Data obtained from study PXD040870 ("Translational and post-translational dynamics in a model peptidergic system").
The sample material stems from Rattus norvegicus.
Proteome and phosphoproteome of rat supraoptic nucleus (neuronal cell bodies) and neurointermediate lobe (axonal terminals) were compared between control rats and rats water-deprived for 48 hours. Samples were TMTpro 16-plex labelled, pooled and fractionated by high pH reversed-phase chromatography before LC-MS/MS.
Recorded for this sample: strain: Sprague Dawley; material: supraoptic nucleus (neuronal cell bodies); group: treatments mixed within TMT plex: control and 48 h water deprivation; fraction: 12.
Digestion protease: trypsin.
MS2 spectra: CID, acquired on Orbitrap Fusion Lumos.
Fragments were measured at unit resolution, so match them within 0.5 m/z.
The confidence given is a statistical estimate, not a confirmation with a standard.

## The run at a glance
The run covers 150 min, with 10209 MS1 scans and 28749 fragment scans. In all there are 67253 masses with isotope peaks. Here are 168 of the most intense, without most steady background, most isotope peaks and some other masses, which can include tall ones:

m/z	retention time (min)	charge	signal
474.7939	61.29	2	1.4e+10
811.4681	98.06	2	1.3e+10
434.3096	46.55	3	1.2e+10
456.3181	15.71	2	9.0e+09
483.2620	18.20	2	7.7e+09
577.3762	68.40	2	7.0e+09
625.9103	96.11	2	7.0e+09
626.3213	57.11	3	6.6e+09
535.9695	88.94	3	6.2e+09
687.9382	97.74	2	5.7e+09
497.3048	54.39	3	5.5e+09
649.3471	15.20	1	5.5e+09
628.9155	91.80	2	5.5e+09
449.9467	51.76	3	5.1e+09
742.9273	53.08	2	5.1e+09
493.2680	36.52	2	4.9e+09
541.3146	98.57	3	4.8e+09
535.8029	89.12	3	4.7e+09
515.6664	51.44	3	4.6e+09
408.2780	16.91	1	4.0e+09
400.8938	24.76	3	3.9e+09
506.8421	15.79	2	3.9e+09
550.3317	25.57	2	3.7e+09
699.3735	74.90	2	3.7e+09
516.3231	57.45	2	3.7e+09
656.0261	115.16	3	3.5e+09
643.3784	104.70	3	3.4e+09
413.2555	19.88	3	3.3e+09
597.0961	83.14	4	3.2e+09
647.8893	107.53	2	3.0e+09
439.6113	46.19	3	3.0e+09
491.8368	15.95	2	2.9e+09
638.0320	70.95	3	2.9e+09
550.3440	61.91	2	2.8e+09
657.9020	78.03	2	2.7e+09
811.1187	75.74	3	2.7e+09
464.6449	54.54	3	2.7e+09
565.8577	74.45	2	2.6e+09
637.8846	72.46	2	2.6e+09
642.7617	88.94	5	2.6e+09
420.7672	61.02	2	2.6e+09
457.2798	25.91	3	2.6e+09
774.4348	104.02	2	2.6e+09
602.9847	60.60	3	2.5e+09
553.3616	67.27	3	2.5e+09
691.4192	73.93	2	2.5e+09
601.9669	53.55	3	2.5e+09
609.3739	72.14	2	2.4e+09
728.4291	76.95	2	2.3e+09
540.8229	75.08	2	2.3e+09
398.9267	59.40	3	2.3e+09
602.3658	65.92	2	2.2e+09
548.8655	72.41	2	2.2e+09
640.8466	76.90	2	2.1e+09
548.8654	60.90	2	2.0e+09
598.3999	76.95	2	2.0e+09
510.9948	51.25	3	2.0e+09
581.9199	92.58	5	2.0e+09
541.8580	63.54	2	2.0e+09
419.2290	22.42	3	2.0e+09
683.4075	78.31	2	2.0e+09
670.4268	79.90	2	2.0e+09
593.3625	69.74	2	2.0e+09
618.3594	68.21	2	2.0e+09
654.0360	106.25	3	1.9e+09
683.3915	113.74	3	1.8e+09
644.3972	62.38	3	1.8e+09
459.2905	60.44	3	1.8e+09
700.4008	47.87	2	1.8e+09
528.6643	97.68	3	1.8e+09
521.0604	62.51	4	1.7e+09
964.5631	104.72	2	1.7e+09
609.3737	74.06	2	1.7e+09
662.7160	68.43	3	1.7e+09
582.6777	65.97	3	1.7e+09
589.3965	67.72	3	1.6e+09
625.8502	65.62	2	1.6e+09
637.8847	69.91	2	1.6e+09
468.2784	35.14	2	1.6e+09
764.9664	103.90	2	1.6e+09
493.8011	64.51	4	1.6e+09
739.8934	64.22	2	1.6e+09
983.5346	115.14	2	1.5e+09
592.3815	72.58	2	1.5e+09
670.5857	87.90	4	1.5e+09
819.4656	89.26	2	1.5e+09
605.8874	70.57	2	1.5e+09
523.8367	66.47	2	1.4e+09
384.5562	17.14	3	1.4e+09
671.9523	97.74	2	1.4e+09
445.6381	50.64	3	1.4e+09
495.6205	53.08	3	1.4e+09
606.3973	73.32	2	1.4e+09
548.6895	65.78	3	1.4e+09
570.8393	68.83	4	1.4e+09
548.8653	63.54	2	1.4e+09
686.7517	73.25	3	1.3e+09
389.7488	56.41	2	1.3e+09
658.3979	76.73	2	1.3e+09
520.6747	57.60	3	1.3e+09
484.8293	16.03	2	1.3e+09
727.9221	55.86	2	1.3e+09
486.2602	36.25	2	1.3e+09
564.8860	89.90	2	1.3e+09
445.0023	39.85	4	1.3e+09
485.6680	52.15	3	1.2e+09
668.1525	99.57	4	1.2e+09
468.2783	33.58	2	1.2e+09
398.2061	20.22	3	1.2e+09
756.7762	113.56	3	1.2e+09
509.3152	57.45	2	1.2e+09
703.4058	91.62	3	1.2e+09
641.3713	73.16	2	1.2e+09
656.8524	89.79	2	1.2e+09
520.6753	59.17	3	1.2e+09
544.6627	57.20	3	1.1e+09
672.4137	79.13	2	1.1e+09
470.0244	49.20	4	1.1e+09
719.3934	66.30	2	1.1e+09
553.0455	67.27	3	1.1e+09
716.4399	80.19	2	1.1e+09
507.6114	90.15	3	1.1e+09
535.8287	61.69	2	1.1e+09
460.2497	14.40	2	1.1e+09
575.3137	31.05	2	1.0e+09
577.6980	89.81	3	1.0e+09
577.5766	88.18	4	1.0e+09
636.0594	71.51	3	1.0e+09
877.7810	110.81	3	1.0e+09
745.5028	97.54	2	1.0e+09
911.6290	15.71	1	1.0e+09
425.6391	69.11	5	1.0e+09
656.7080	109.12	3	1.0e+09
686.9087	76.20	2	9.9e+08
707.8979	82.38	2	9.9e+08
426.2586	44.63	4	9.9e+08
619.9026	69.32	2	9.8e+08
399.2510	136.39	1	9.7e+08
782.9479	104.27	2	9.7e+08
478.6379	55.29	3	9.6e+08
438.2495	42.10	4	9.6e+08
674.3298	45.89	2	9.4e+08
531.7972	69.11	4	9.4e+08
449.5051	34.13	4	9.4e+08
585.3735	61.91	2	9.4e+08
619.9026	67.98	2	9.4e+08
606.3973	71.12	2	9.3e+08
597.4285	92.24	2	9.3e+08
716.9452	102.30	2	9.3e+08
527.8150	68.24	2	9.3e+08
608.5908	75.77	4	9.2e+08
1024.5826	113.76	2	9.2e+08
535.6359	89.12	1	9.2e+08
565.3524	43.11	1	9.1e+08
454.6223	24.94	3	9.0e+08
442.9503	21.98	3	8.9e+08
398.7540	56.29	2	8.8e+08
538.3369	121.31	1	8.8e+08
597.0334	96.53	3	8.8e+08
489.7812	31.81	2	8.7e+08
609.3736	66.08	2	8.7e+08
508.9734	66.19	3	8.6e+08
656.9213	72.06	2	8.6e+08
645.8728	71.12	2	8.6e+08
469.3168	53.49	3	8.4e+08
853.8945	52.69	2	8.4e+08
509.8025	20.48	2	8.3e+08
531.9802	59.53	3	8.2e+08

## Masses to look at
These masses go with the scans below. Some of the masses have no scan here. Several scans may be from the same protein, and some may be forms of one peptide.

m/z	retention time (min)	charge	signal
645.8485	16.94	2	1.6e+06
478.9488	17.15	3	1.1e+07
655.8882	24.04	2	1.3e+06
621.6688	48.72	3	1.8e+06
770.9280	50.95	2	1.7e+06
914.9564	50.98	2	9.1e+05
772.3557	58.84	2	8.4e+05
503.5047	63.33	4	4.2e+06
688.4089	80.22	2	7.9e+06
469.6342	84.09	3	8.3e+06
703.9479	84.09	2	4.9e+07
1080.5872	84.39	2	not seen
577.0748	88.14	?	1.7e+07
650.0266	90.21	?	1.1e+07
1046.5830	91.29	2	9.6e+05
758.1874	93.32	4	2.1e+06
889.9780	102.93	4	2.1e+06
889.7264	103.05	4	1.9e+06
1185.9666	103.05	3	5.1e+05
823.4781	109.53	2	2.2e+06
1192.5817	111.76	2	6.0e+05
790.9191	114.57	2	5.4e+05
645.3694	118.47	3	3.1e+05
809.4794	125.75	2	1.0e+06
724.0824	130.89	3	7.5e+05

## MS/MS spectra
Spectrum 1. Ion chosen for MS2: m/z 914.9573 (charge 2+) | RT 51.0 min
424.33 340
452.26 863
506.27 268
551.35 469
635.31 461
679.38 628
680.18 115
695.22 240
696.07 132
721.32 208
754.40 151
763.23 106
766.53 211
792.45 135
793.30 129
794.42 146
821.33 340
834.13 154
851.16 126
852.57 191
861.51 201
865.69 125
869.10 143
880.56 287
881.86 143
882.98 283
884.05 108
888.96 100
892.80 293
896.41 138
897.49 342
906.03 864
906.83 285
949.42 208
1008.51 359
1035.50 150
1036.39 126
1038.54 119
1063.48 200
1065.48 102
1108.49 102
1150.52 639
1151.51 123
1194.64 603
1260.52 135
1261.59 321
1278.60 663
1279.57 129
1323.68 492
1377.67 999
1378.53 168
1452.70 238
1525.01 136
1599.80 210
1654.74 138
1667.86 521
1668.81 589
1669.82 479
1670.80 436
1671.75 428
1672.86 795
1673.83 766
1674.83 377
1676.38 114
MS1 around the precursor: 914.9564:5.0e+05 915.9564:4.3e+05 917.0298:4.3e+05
Interpretation: (+304.21)-FVQSNQGEEETTR
Certainty: 99%
Competing matches: none found
Annotated peaks:
424.33	a1
452.26	b1
506.27	y4
551.35	b2
635.31	y5
679.38	b3
680.18	b3 iso1
766.53	b4
821.33	y7
852.57	a5
880.56	b5
906.03	p-H2O^2
949.42	y8
1008.51	b6
1063.48	y9
1065.48	b7
1150.52	y10
1151.51	y10 iso1
1194.64	b8
1260.52	y11-H2O
1261.59	y11-NH3
1278.60	y11
1279.57	y11 iso1
1323.68	b9
1377.67	y12
1378.53	y12 iso1
1452.70	b10
1654.74	b12

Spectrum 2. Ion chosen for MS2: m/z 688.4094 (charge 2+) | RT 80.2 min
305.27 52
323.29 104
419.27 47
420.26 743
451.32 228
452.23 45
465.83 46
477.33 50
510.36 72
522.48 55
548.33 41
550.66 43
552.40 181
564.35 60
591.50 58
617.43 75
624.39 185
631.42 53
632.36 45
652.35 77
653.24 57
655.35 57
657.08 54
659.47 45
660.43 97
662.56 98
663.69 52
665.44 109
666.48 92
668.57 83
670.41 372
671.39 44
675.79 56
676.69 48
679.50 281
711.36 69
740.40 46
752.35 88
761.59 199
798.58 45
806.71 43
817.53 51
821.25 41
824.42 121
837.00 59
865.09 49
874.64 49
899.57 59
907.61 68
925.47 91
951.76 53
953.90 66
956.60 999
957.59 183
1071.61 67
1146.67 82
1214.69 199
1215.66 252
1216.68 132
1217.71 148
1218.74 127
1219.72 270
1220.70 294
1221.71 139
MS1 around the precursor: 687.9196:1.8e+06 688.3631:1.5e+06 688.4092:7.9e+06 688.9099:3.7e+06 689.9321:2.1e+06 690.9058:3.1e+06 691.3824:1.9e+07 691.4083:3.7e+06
Interpretation: (+304.21)-N(+0.98)GSFITK(+304.21)
Certainty: 98%
Competing matches: none found
Annotated peaks:
420.26	b1
451.32	y1
452.23	y1 iso1
477.33	b2
552.40	y2
564.35	b3
665.44	y3
679.50	p-H2O^2
711.36	b4
824.42	b5
899.57	y5
907.61	b6-H2O
925.47	b6
956.60	y6
957.59	y6 iso1

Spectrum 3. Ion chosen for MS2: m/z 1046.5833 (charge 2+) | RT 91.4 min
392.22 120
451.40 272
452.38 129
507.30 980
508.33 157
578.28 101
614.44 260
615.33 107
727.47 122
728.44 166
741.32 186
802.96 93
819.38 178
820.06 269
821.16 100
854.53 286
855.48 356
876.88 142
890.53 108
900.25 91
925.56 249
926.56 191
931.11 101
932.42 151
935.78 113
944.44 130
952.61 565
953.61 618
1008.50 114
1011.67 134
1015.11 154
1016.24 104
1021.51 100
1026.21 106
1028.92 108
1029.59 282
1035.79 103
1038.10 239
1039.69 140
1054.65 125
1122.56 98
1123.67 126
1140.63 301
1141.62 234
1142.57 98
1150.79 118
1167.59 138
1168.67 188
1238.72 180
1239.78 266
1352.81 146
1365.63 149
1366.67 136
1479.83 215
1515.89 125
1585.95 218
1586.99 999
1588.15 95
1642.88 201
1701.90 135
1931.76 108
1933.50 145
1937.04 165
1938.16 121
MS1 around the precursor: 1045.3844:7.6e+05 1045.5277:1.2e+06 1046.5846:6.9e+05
Interpretation: (+304.21)-SN(+0.98)AYLAQSPQLYK(+304.21)
Certainty: 99%
Competing matches: none found
Annotated peaks:
392.22	b1
451.40	y1
507.30	b2
508.33	b2 iso1
578.28	b3
614.44	y2
615.33	y2 iso1
727.47	y3
741.32	b4
854.53	b5
855.48	y4
925.56	b6
952.61	y5
1039.69	y6
1122.56	b8-H2O
1123.67	b8-NH3
1140.63	b8
1141.62	b8 iso1
1167.59	y7
1238.72	y8
1365.63	b10
1366.67	b10 iso1
1585.95	y11

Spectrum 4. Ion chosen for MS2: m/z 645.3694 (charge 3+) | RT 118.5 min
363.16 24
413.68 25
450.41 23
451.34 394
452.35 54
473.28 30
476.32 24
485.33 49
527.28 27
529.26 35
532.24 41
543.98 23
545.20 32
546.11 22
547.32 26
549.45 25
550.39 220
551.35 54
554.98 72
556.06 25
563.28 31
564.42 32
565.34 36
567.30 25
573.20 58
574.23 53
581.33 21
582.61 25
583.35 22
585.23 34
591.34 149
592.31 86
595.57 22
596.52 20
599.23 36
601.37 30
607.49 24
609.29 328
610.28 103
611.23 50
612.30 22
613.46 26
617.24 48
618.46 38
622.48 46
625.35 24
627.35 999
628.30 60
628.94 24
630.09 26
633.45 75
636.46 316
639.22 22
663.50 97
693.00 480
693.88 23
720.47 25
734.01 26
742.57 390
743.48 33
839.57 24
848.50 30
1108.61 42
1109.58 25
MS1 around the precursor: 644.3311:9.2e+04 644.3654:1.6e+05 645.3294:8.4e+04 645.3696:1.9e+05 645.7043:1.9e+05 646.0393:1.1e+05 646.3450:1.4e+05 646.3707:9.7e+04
Interpretation: (+304.21)-LWEDPYYLVK(+304.21)
Certainty: 90%
Competing matches: none found
Annotated peaks:
451.34	y1
452.35	y1 iso1
543.98	y6^2
550.39	y2
551.35	y2 iso1
601.37	y7^2
627.35	b7-H2O^2
636.46	b7^2
663.50	y3
693.00	b8^2
742.57	b9^2
848.50	b4
1108.61	b6
1109.58	b6 iso1

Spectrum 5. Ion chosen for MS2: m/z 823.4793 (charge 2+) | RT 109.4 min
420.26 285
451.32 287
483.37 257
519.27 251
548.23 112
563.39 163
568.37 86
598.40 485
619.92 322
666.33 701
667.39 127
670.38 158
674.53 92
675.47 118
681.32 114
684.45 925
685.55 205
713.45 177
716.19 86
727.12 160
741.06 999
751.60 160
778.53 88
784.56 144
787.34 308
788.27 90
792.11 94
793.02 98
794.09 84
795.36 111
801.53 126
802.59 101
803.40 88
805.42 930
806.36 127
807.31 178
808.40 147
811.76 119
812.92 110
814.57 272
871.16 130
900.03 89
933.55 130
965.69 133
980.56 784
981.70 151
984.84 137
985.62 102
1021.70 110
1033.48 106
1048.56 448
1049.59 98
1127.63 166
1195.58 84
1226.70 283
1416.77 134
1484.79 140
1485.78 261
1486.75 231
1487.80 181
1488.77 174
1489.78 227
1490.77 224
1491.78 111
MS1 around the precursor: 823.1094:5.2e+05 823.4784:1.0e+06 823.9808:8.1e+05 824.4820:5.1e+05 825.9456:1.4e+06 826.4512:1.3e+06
Interpretation: (+304.21)-DVFPGIDFK(+304.21)
Certainty: 98%
Competing matches: none found
Annotated peaks:
420.26	b1
451.32	y1
519.27	b2
598.40	y2
666.33	b3
667.39	b3 iso1
713.45	y3
814.57	p-H2O^2
933.55	b6
980.56	y6
981.70	y6 iso1
1048.56	b7
1049.59	b7 iso1
1127.63	y7
1195.58	b8
1226.70	y8

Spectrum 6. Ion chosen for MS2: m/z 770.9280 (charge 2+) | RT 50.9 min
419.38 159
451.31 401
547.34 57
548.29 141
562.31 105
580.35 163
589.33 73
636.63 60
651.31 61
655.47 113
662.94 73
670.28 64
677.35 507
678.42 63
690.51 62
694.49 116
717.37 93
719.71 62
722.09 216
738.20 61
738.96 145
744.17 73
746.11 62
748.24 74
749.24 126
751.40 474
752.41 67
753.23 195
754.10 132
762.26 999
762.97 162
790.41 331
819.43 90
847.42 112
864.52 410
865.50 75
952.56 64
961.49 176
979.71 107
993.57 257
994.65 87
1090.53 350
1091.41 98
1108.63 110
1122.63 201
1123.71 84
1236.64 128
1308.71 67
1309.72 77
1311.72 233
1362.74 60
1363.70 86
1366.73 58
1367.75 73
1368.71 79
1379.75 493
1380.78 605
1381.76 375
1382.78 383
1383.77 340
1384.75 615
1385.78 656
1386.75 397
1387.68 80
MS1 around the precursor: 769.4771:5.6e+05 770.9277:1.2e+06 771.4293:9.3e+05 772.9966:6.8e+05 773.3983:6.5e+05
Interpretation: (+304.21)-NEELGNEK(+304.21)
Certainty: 99%
Competing matches: none found
Annotated peaks:
419.38	b1
451.31	y1
548.29	b2
580.35	y2
677.35	b3
678.42	b3 iso1
694.49	y3
751.40	y4
752.41	y4 iso1
762.26	p-H2O^2
790.41	b4
819.43	a5
847.42	b5
864.52	y5
865.50	y5 iso1
961.49	b6
993.57	y6
994.65	y6 iso1
1090.53	b7
1091.41	b7 iso1
1122.63	y7
1123.71	y7 iso1

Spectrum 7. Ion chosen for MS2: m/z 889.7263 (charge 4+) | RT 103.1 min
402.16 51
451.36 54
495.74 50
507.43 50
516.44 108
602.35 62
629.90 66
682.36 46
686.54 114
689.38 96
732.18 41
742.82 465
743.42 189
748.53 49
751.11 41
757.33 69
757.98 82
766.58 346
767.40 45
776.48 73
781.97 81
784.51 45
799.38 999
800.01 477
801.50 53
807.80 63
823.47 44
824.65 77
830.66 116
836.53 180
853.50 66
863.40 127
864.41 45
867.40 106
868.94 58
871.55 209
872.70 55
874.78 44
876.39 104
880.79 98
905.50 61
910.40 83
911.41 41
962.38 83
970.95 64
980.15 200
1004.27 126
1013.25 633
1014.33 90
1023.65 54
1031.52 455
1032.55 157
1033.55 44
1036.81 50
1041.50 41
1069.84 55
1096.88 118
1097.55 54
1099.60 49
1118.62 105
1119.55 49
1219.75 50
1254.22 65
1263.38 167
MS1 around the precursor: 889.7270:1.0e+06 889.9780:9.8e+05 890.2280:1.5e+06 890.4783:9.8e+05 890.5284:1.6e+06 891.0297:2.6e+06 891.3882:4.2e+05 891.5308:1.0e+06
Interpretation: (+304.21)-SFGDK(+304.21)DLILPN(+0.98)GGTPAGTSSPASSSSLLNR
Certainty: 90%
Competing matches: none found
Annotated peaks:
402.16	y3
516.44	y10^2
602.35	y5
629.90	b6^2
682.36	y14^2
686.54	b7^2
689.38	y6
742.82	b8^2
766.58	y16^2
776.48	y7
799.38	b9^2
836.53	y18-H2O^2
863.40	y8
864.41	y8 iso1
905.50	b11^2
962.38	b13^2
980.15	y21^2
1013.25	b14^2
1031.52	y10
1032.55	y10 iso1
1118.62	y11
1119.55	y11 iso1
1219.75	b19^2
1263.38	b20^2

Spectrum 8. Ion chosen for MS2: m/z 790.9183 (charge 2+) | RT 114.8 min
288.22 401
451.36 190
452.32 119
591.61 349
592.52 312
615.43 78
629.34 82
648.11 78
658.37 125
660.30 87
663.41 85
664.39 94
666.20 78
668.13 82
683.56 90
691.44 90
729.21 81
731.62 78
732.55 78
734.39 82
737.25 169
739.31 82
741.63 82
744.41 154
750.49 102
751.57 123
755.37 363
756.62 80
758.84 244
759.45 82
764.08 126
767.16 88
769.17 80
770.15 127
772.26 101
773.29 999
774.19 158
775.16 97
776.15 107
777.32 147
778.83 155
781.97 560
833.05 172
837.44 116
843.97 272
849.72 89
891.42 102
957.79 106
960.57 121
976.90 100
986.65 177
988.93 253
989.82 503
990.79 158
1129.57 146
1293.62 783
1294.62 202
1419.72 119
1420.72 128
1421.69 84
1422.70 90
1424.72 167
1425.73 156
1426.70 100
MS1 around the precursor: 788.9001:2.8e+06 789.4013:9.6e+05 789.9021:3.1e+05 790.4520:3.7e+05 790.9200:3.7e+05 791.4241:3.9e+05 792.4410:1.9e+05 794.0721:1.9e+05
Interpretation: (+304.21)-FYEFSLSDLR
Certainty: 95%
Competing matches: none found
Annotated peaks:
288.22	y2
615.43	b2
744.41	b3
781.97	p-H2O^2
837.44	y7
891.42	b4
960.57	b5-H2O
1129.57	y9
1293.62	b8
1294.62	b8 iso1

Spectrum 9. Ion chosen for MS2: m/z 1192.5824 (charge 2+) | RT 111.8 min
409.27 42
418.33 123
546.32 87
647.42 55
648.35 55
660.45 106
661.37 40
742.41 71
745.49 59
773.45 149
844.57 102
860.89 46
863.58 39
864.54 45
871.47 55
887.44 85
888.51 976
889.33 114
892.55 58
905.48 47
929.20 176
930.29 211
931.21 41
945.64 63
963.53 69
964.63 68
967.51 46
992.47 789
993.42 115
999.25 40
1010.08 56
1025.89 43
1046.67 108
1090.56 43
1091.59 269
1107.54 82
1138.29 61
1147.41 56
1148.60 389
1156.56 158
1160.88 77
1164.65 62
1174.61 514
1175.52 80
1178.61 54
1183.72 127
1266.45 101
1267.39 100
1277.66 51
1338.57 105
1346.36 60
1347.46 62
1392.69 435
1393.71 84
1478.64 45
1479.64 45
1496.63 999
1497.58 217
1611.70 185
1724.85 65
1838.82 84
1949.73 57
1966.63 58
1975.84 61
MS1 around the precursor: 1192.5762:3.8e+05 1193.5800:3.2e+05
Interpretation: (+304.21)-LQNLDGTC(+57.02)ADSYSFVFSR
Certainty: 99%
Competing matches: none found
Annotated peaks:
409.27	y3
418.33	b1
546.32	b2
660.45	b3
661.37	b3 iso1
742.41	y6
745.49	a4
773.45	b4
871.47	b5-NH3
887.44	y7-H2O
888.51	b5
889.33	b5 iso1
905.48	y7
945.64	b6
992.47	y8
993.42	y8 iso1
1046.67	b7
1090.56	y9-NH3
1107.54	y9
1183.72	p-H2O^2
1277.66	b9
1338.57	y11
1392.69	b10
1393.71	b10 iso1
1478.64	y13-H2O
1496.63	y13
1497.58	y13 iso1
1611.70	y14
1724.85	y15
1838.82	y16
1975.84	b15

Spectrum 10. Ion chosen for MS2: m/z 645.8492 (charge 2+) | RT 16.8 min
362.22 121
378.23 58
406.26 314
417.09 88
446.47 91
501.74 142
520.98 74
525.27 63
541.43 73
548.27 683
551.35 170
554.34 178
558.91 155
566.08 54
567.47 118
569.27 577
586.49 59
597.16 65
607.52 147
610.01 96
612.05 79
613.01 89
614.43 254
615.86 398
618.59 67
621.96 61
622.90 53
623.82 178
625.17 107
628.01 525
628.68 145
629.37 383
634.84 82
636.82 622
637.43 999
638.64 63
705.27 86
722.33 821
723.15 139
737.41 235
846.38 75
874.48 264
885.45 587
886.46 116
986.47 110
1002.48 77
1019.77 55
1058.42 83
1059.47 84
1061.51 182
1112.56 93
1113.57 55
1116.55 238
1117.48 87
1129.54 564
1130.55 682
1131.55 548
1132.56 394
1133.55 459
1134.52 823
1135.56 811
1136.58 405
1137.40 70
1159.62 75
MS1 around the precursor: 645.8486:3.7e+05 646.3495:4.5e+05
Interpretation: (+304.21)-TYPAHQNR
Certainty: 99%
Competing matches: none found
Annotated peaks:
378.23	a1
406.26	b1
417.09	y3
501.74	b6^2
541.43	a2
551.35	b2-H2O
554.34	y4
558.91	b7^2
569.27	b2
625.17	y5
636.82	p-H2O^2
722.33	y6
723.15	y6 iso1
737.41	b4
846.38	a5
874.48	b5
885.45	y7
886.46	y7 iso1
1002.48	b6
1116.55	b7
1117.48	b7 iso1

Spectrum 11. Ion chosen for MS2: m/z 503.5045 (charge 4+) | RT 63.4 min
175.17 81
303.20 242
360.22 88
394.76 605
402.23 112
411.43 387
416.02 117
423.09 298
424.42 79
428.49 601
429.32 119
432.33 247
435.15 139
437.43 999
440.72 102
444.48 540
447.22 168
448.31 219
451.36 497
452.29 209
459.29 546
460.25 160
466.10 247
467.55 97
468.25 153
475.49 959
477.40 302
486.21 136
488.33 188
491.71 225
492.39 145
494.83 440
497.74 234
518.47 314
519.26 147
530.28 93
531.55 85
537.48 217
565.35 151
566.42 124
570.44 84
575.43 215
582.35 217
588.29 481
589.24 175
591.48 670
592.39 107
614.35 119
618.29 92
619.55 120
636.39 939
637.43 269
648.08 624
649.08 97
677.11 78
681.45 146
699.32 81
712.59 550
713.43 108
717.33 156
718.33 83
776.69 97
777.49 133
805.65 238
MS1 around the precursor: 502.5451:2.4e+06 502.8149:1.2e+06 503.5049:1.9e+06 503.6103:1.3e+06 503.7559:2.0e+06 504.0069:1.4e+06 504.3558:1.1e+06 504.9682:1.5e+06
Interpretation: (+304.21)-SHDVHWDIEEGVQR
Certainty: 99%
Competing matches: none found
Annotated peaks:
175.17	y1
303.20	y2
394.76	b7^3
402.23	y3
416.02	y7^2
440.72	b5^2
459.29	y4
460.25	y4 iso1
475.49	b9^3
518.47	b10^3
588.29	y5
589.24	y5 iso1
591.48	b7^2
648.08	b8^2
699.32	y6-H2O
712.59	b9^2
717.33	y6
718.33	y6 iso1
805.65	b11^2

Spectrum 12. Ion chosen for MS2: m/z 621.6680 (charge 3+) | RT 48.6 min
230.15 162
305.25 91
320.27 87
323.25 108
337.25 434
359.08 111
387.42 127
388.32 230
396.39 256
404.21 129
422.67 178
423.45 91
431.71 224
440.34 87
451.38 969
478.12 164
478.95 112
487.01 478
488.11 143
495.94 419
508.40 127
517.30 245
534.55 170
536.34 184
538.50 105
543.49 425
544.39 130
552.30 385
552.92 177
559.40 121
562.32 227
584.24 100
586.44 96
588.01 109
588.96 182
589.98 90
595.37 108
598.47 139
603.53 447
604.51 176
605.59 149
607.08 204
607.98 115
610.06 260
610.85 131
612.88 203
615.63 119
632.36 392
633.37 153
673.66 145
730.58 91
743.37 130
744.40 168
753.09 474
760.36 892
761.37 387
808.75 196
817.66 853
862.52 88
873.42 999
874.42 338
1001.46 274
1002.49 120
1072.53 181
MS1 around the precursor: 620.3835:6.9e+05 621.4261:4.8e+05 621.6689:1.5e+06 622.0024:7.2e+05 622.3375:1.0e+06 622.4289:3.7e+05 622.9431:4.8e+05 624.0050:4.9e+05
Interpretation: TQEK(+304.21)AQLQDLNDR
Certainty: 99%
Competing matches: none found
Annotated peaks:
230.15	b2
359.08	b3
396.39	b4^2
404.21	y3
431.71	b5^2
487.01	b6-H2O^2
495.94	b6^2
517.30	y4
543.49	b7-H2O^2
552.30	b7^2
632.36	y5
633.37	y5 iso1
730.58	b10^2
743.37	y6-NH3
753.09	y10^2
760.36	y6
761.37	y6 iso1
817.66	y11^2
862.52	b5
873.42	y7
874.42	y7 iso1
1001.46	y8
1002.49	y8 iso1
1072.53	y9

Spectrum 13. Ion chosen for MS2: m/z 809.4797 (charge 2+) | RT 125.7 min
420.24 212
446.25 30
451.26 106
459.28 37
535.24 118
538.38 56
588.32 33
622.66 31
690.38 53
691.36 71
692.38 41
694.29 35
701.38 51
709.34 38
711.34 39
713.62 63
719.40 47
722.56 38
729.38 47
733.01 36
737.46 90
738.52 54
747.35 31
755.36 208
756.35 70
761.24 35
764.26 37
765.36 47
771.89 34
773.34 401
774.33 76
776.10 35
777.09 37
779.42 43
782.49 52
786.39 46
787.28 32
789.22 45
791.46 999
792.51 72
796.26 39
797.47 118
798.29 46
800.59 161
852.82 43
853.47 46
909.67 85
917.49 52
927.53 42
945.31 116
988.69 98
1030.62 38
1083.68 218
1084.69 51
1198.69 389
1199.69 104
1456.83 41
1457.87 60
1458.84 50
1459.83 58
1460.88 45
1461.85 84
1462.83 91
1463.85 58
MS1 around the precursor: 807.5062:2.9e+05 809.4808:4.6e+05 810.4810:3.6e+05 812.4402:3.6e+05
Interpretation: (+304.21)-N(+0.98)DGVLLLQALTR
Certainty: 60%
Competing matches: none found
Annotated peaks:
420.24	b1
535.24	b2
588.32	y5
691.36	b4
692.38	b4 iso1
701.38	y6
786.39	b5-H2O
797.47	y7-NH3
798.29	y7-NH3 iso1
800.59	p-H2O^2
909.67	y8-H2O
917.49	b6
927.53	y8
1030.62	b7
1083.68	y10
1084.69	y10 iso1
1198.69	y11
1199.69	y11 iso1

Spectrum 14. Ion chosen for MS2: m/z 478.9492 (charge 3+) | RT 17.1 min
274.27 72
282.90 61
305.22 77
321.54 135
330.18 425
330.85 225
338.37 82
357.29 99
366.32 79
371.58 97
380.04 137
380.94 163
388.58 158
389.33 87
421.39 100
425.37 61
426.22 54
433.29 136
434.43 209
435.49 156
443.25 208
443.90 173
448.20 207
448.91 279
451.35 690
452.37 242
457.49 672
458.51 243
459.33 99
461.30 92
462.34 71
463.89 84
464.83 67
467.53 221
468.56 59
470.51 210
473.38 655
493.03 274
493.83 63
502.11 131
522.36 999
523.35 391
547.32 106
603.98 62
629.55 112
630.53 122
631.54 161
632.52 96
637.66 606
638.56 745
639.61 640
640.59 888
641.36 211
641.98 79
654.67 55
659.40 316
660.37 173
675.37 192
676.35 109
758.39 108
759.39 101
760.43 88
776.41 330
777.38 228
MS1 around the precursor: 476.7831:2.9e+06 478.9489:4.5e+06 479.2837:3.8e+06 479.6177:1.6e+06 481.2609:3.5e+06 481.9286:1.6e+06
Interpretation: (+304.21)-QNQTHAK(+304.21)
Certainty: 99%
Competing matches: none found
Annotated peaks:
330.18	y3^2
380.94	y4^2
433.29	b1
451.35	y1
452.37	y1 iso1
457.49	b5^2
493.03	b6^2 or y6-H2O^2
522.36	y2
523.35	y2 iso1
547.32	b2
659.40	y3
660.37	y3 iso1
675.37	b3
676.35	b3 iso1
758.39	b4-H2O
776.41	b4

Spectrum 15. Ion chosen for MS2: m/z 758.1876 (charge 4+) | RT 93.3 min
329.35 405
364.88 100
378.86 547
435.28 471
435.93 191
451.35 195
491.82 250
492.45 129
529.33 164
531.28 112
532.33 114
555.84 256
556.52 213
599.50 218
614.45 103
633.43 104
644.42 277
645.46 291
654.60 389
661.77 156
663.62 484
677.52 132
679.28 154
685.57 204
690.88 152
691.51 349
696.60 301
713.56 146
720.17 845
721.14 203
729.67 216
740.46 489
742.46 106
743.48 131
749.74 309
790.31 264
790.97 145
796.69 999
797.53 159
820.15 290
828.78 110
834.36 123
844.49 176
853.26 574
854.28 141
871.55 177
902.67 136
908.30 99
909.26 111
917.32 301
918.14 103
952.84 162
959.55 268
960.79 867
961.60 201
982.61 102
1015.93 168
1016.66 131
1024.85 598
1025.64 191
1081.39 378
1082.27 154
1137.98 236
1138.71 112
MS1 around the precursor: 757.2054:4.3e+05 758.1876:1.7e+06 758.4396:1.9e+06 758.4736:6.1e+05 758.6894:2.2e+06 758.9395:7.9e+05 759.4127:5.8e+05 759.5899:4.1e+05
Interpretation: (+304.21)-SHQVLLQSQLAEK(+304.21)DTVIENLR
Certainty: 99%
Competing matches: none found
Annotated peaks:
329.35	b3^2
378.86	b4^2
435.28	b5^2
491.82	b6^2
529.33	b2
531.28	y4
555.84	b7^2
599.50	b8^2
644.42	y5
663.62	b9^2
691.51	b13^3
696.60	y9^2
720.17	b10^2
743.48	y6
796.69	y11^2
820.15	b12^2
844.49	y7
853.26	y12^2
917.32	y13^2
959.55	y8
960.79	y14^2
982.61	b6
1024.85	y15^2
1081.39	y16^2
1137.98	y17^2

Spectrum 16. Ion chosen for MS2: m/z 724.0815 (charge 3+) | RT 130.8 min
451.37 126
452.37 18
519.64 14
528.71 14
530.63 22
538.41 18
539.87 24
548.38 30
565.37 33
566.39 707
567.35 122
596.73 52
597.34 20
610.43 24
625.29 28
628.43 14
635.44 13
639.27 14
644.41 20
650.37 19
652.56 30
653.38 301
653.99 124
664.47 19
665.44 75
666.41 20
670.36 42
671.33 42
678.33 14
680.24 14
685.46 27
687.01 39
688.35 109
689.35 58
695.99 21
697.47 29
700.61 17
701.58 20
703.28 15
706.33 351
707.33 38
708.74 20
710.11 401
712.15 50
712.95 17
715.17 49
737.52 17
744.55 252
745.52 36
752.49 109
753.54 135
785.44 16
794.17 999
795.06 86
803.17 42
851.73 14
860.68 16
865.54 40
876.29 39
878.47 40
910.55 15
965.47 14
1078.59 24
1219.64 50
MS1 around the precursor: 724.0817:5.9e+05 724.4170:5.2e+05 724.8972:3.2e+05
Interpretation: (+304.21)-DVMDLSLNLLSVDK(+304.21)
Certainty: 99%
Competing matches: none found
Annotated peaks:
451.37	y1
452.37	y1 iso1
539.87	b7^2
548.38	y2-H2O
566.39	y2
567.35	y2 iso1
653.38	b9^2
665.44	y3
666.41	y3 iso1
710.11	b10^2
744.55	b11-H2O^2
752.49	y4
753.54	b11^2
794.17	b12-H2O^2
803.17	b12^2
865.54	y5
878.47	b5
1078.59	b7

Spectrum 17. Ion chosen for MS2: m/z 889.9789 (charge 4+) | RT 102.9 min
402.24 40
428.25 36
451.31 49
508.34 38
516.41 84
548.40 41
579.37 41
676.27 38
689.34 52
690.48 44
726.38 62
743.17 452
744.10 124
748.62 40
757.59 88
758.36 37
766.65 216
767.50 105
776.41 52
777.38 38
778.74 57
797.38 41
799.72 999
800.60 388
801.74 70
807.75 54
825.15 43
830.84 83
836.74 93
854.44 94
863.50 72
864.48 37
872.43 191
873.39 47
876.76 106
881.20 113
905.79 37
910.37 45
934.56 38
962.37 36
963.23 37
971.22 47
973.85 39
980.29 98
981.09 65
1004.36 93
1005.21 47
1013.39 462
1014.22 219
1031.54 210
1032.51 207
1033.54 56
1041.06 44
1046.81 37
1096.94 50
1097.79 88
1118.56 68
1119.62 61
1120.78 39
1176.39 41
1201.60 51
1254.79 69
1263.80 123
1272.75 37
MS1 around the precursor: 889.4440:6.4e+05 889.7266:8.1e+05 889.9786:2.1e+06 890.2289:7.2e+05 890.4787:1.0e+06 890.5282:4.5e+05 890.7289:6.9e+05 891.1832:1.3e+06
Interpretation: (+304.21)-SFGDK(+304.21)DLILPN(+0.98)GGTPAGTSSPASSSSLLNR at M+1
Certainty: 90%
Competing matches: none found
Annotated peaks:
402.24	y3
516.41	y10^2
689.34	y6
743.17	b8^2
757.59	y16-H2O^2
766.65	y16^2
776.41	y7
799.72	b9^2
863.50	y8
864.48	y8 iso1
934.56	y9
980.29	y21^2
1013.39	b14^2
1031.54	y10
1118.56	y11
1119.62	y11 iso1
1176.39	b18^2

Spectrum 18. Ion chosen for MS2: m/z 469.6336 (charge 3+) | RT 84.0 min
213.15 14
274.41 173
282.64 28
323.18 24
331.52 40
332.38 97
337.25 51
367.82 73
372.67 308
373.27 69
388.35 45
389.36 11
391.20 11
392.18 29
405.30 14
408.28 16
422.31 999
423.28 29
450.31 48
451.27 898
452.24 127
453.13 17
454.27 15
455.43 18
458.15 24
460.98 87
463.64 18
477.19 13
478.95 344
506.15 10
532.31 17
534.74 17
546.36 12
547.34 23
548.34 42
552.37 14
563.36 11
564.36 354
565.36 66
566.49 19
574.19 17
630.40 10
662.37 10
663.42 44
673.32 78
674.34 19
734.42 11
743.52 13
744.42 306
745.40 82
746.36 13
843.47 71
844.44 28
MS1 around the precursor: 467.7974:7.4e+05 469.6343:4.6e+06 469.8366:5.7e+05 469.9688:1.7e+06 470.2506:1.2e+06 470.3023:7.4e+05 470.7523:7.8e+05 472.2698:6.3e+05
Interpretation: (+304.21)-GDPVAVLK(+304.21)
Certainty: 99%
Competing matches: none found
Annotated peaks:
282.64	y2^2
332.38	y3^2
337.25	b4^2
367.82	y4^2
372.67	b5^2
422.31	b6^2
451.27	y1
452.24	y1 iso1
478.95	b7^2
547.34	y2-NH3
564.36	y2
565.36	y2 iso1
663.42	y3
673.32	b4
674.34	b4 iso1
744.42	b5
745.40	b5 iso1
843.47	b6
844.44	b6 iso1

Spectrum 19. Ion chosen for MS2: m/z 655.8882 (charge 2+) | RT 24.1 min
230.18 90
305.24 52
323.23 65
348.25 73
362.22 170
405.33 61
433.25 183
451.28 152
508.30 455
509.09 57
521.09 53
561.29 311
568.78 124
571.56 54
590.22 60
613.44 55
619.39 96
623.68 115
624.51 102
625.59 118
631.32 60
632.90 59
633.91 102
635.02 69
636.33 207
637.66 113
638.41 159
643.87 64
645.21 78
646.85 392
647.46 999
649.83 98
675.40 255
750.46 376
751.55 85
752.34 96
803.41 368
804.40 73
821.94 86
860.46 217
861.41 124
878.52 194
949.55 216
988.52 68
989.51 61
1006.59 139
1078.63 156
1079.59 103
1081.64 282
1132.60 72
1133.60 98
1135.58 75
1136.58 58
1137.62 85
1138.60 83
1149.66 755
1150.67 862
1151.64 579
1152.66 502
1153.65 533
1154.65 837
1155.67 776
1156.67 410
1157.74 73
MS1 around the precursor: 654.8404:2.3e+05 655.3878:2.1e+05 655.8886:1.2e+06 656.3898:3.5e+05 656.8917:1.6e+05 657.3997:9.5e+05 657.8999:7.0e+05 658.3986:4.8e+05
Interpretation: (+304.21)-GAQNQGK(+304.21)
Certainty: 99%
Competing matches: none found
Annotated peaks:
362.22	b1
405.33	a2
433.25	b2
451.28	y1
508.30	y2
561.29	b3
619.39	y3-NH3
636.33	y3
646.85	p-H2O^2
675.40	b4
750.46	y4
751.55	y4 iso1
803.41	b5
804.40	b5 iso1
860.46	b6
878.52	y5
949.55	y6

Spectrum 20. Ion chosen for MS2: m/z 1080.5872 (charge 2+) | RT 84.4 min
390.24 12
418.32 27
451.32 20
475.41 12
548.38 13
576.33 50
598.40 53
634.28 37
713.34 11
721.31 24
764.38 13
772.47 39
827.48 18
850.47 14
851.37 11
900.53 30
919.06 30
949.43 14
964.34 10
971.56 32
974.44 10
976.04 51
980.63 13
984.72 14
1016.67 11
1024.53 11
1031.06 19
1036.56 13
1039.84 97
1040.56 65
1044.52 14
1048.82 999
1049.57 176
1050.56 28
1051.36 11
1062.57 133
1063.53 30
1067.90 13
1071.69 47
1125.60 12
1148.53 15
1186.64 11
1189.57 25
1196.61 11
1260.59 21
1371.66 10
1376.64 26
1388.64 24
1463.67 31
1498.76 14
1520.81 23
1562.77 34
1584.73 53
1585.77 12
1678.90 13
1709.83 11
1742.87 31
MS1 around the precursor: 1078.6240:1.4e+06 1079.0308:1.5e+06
Interpretation: (+304.21)-IGTPVQATNM(+15.99)NDFK(+304.21)
Certainty: 99%
Competing matches: none found
Annotated peaks:
418.32	b1
451.32	y1
548.38	a3
576.33	b3
598.40	y2
772.47	b5
827.48	y4
900.53	b6
971.56	b7
974.44	y5
1186.64	b9
1189.57	y7
1260.59	y8
1388.64	y9
1562.77	b12
1584.73	y11
1585.77	y11 iso1
1709.83	b13
1742.87	y13

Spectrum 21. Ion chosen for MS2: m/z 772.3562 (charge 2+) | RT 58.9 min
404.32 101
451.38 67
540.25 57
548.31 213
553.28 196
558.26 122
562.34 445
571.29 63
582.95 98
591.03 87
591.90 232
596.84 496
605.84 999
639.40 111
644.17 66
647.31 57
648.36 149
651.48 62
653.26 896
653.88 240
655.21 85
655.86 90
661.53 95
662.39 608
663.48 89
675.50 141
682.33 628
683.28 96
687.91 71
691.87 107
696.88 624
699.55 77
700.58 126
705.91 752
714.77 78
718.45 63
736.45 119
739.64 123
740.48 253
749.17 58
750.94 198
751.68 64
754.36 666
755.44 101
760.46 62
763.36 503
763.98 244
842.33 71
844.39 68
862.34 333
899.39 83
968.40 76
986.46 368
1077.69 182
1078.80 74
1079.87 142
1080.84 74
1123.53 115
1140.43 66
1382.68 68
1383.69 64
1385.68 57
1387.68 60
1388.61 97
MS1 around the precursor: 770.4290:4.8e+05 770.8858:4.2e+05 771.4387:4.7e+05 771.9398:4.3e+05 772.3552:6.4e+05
Interpretation: (+304.21)-VYDC(+57.02)GSHSLSD
Certainty: 99%
Competing matches: none found
Annotated peaks:
404.32	b1
540.25	y5-H2O
558.26	y5
562.34	b7^2
605.84	b8^2
662.39	b9^2
682.33	b3
683.28	b3 iso1
705.91	b10^2
763.36	p-H2O^2
842.33	b4
844.39	y8-H2O
862.34	y8
899.39	b5
968.40	b6-H2O
986.46	b6
1123.53	b7
1140.43	y10
1382.68	a10

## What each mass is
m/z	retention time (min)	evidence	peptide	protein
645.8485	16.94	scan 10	(+304.21)-TYPAHQNR	Wdfy1
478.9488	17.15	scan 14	(+304.21)-QNQTHAK(+304.21)	Stress-activated protein kinase JNK (A0A1L1WKJ1) (or a close relative)
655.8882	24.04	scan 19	(+304.21)-GAQNQGK(+304.21)	Rrbp1
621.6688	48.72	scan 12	TQEK(+304.21)AQLQDLNDR	Nefl
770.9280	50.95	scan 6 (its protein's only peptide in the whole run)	(+304.21)-NEELGNEK(+304.21)	Lrch2 (rests on one peptide)
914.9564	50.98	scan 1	(+304.21)-FVQSNQGEEETTR	Txnl1
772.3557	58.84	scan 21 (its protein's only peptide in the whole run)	(+304.21)-VYDC(+57.02)GSHSLSD	Slitrk1 (rests on one peptide)
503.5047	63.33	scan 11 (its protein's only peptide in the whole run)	(+304.21)-SHDVHWDIEEGVQR	Pigs (rests on one peptide)
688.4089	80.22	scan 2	(+304.21)-N(+0.98)GSFITK(+304.21)	Tnfrsf21
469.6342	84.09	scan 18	(+304.21)-GDPVAVLK(+304.21)	Rrbp1
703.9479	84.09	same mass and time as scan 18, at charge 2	(+304.21)-GDPVAVLK(+304.21)	Rrbp1
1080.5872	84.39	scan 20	(+304.21)-IGTPVQATNM(+15.99)NDFK(+304.21)	Txnl1
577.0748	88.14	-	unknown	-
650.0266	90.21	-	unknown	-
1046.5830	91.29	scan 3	(+304.21)-SN(+0.98)AYLAQSPQLYK(+304.21)	Dars1
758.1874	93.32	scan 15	(+304.21)-SHQVLLQSQLAEK(+304.21)DTVIENLR	Uso1
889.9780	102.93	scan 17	(+304.21)-SFGDK(+304.21)DLILPN(+0.98)GGTPAGTSSPASSSSLLNR at M+1	Snx30
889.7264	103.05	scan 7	(+304.21)-SFGDK(+304.21)DLILPN(+0.98)GGTPAGTSSPASSSSLLNR	Snx30
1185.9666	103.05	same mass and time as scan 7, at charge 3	(+304.21)-SFGDK(+304.21)DLILPN(+0.98)GGTPAGTSSPASSSSLLNR	Snx30
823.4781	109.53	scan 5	(+304.21)-DVFPGIDFK(+304.21)	Dync2h1
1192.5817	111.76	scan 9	(+304.21)-LQNLDGTC(+57.02)ADSYSFVFSR	Rbp4
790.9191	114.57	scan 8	(+304.21)-FYEFSLSDLR	Dync2h1
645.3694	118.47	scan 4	(+304.21)-LWEDPYYLVK(+304.21)	Dync2h1
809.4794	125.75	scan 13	(+304.21)-N(+0.98)DGVLLLQALTR (uncertain)	Uso1, if the peptide is right
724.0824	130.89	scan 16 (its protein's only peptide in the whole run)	(+304.21)-DVMDLSLNLLSVDK(+304.21)	Epb42 (rests on one peptide)

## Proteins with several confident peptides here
- Scans 1 and 20: 2 peptides of Thioredoxin-like protein 1 (Txnl1, Q920J4). These scans cover residues 247-259 and 266-279 of its 289 residues.
- Scans 4, 5 and 8: 3 peptides of Cytoplasmic dynein 2 heavy chain 1 (Dync2h1, Q9JJ79). These scans cover residues 272-281, 1924-1932 and 3887-3896 of its 4306 residues.
- Scans 18 and 19: 2 peptides of Ribosome-binding protein 1 (Rrbp1, F1M853). These scans cover residues 273-279 and 742-749 of its 1453 residues.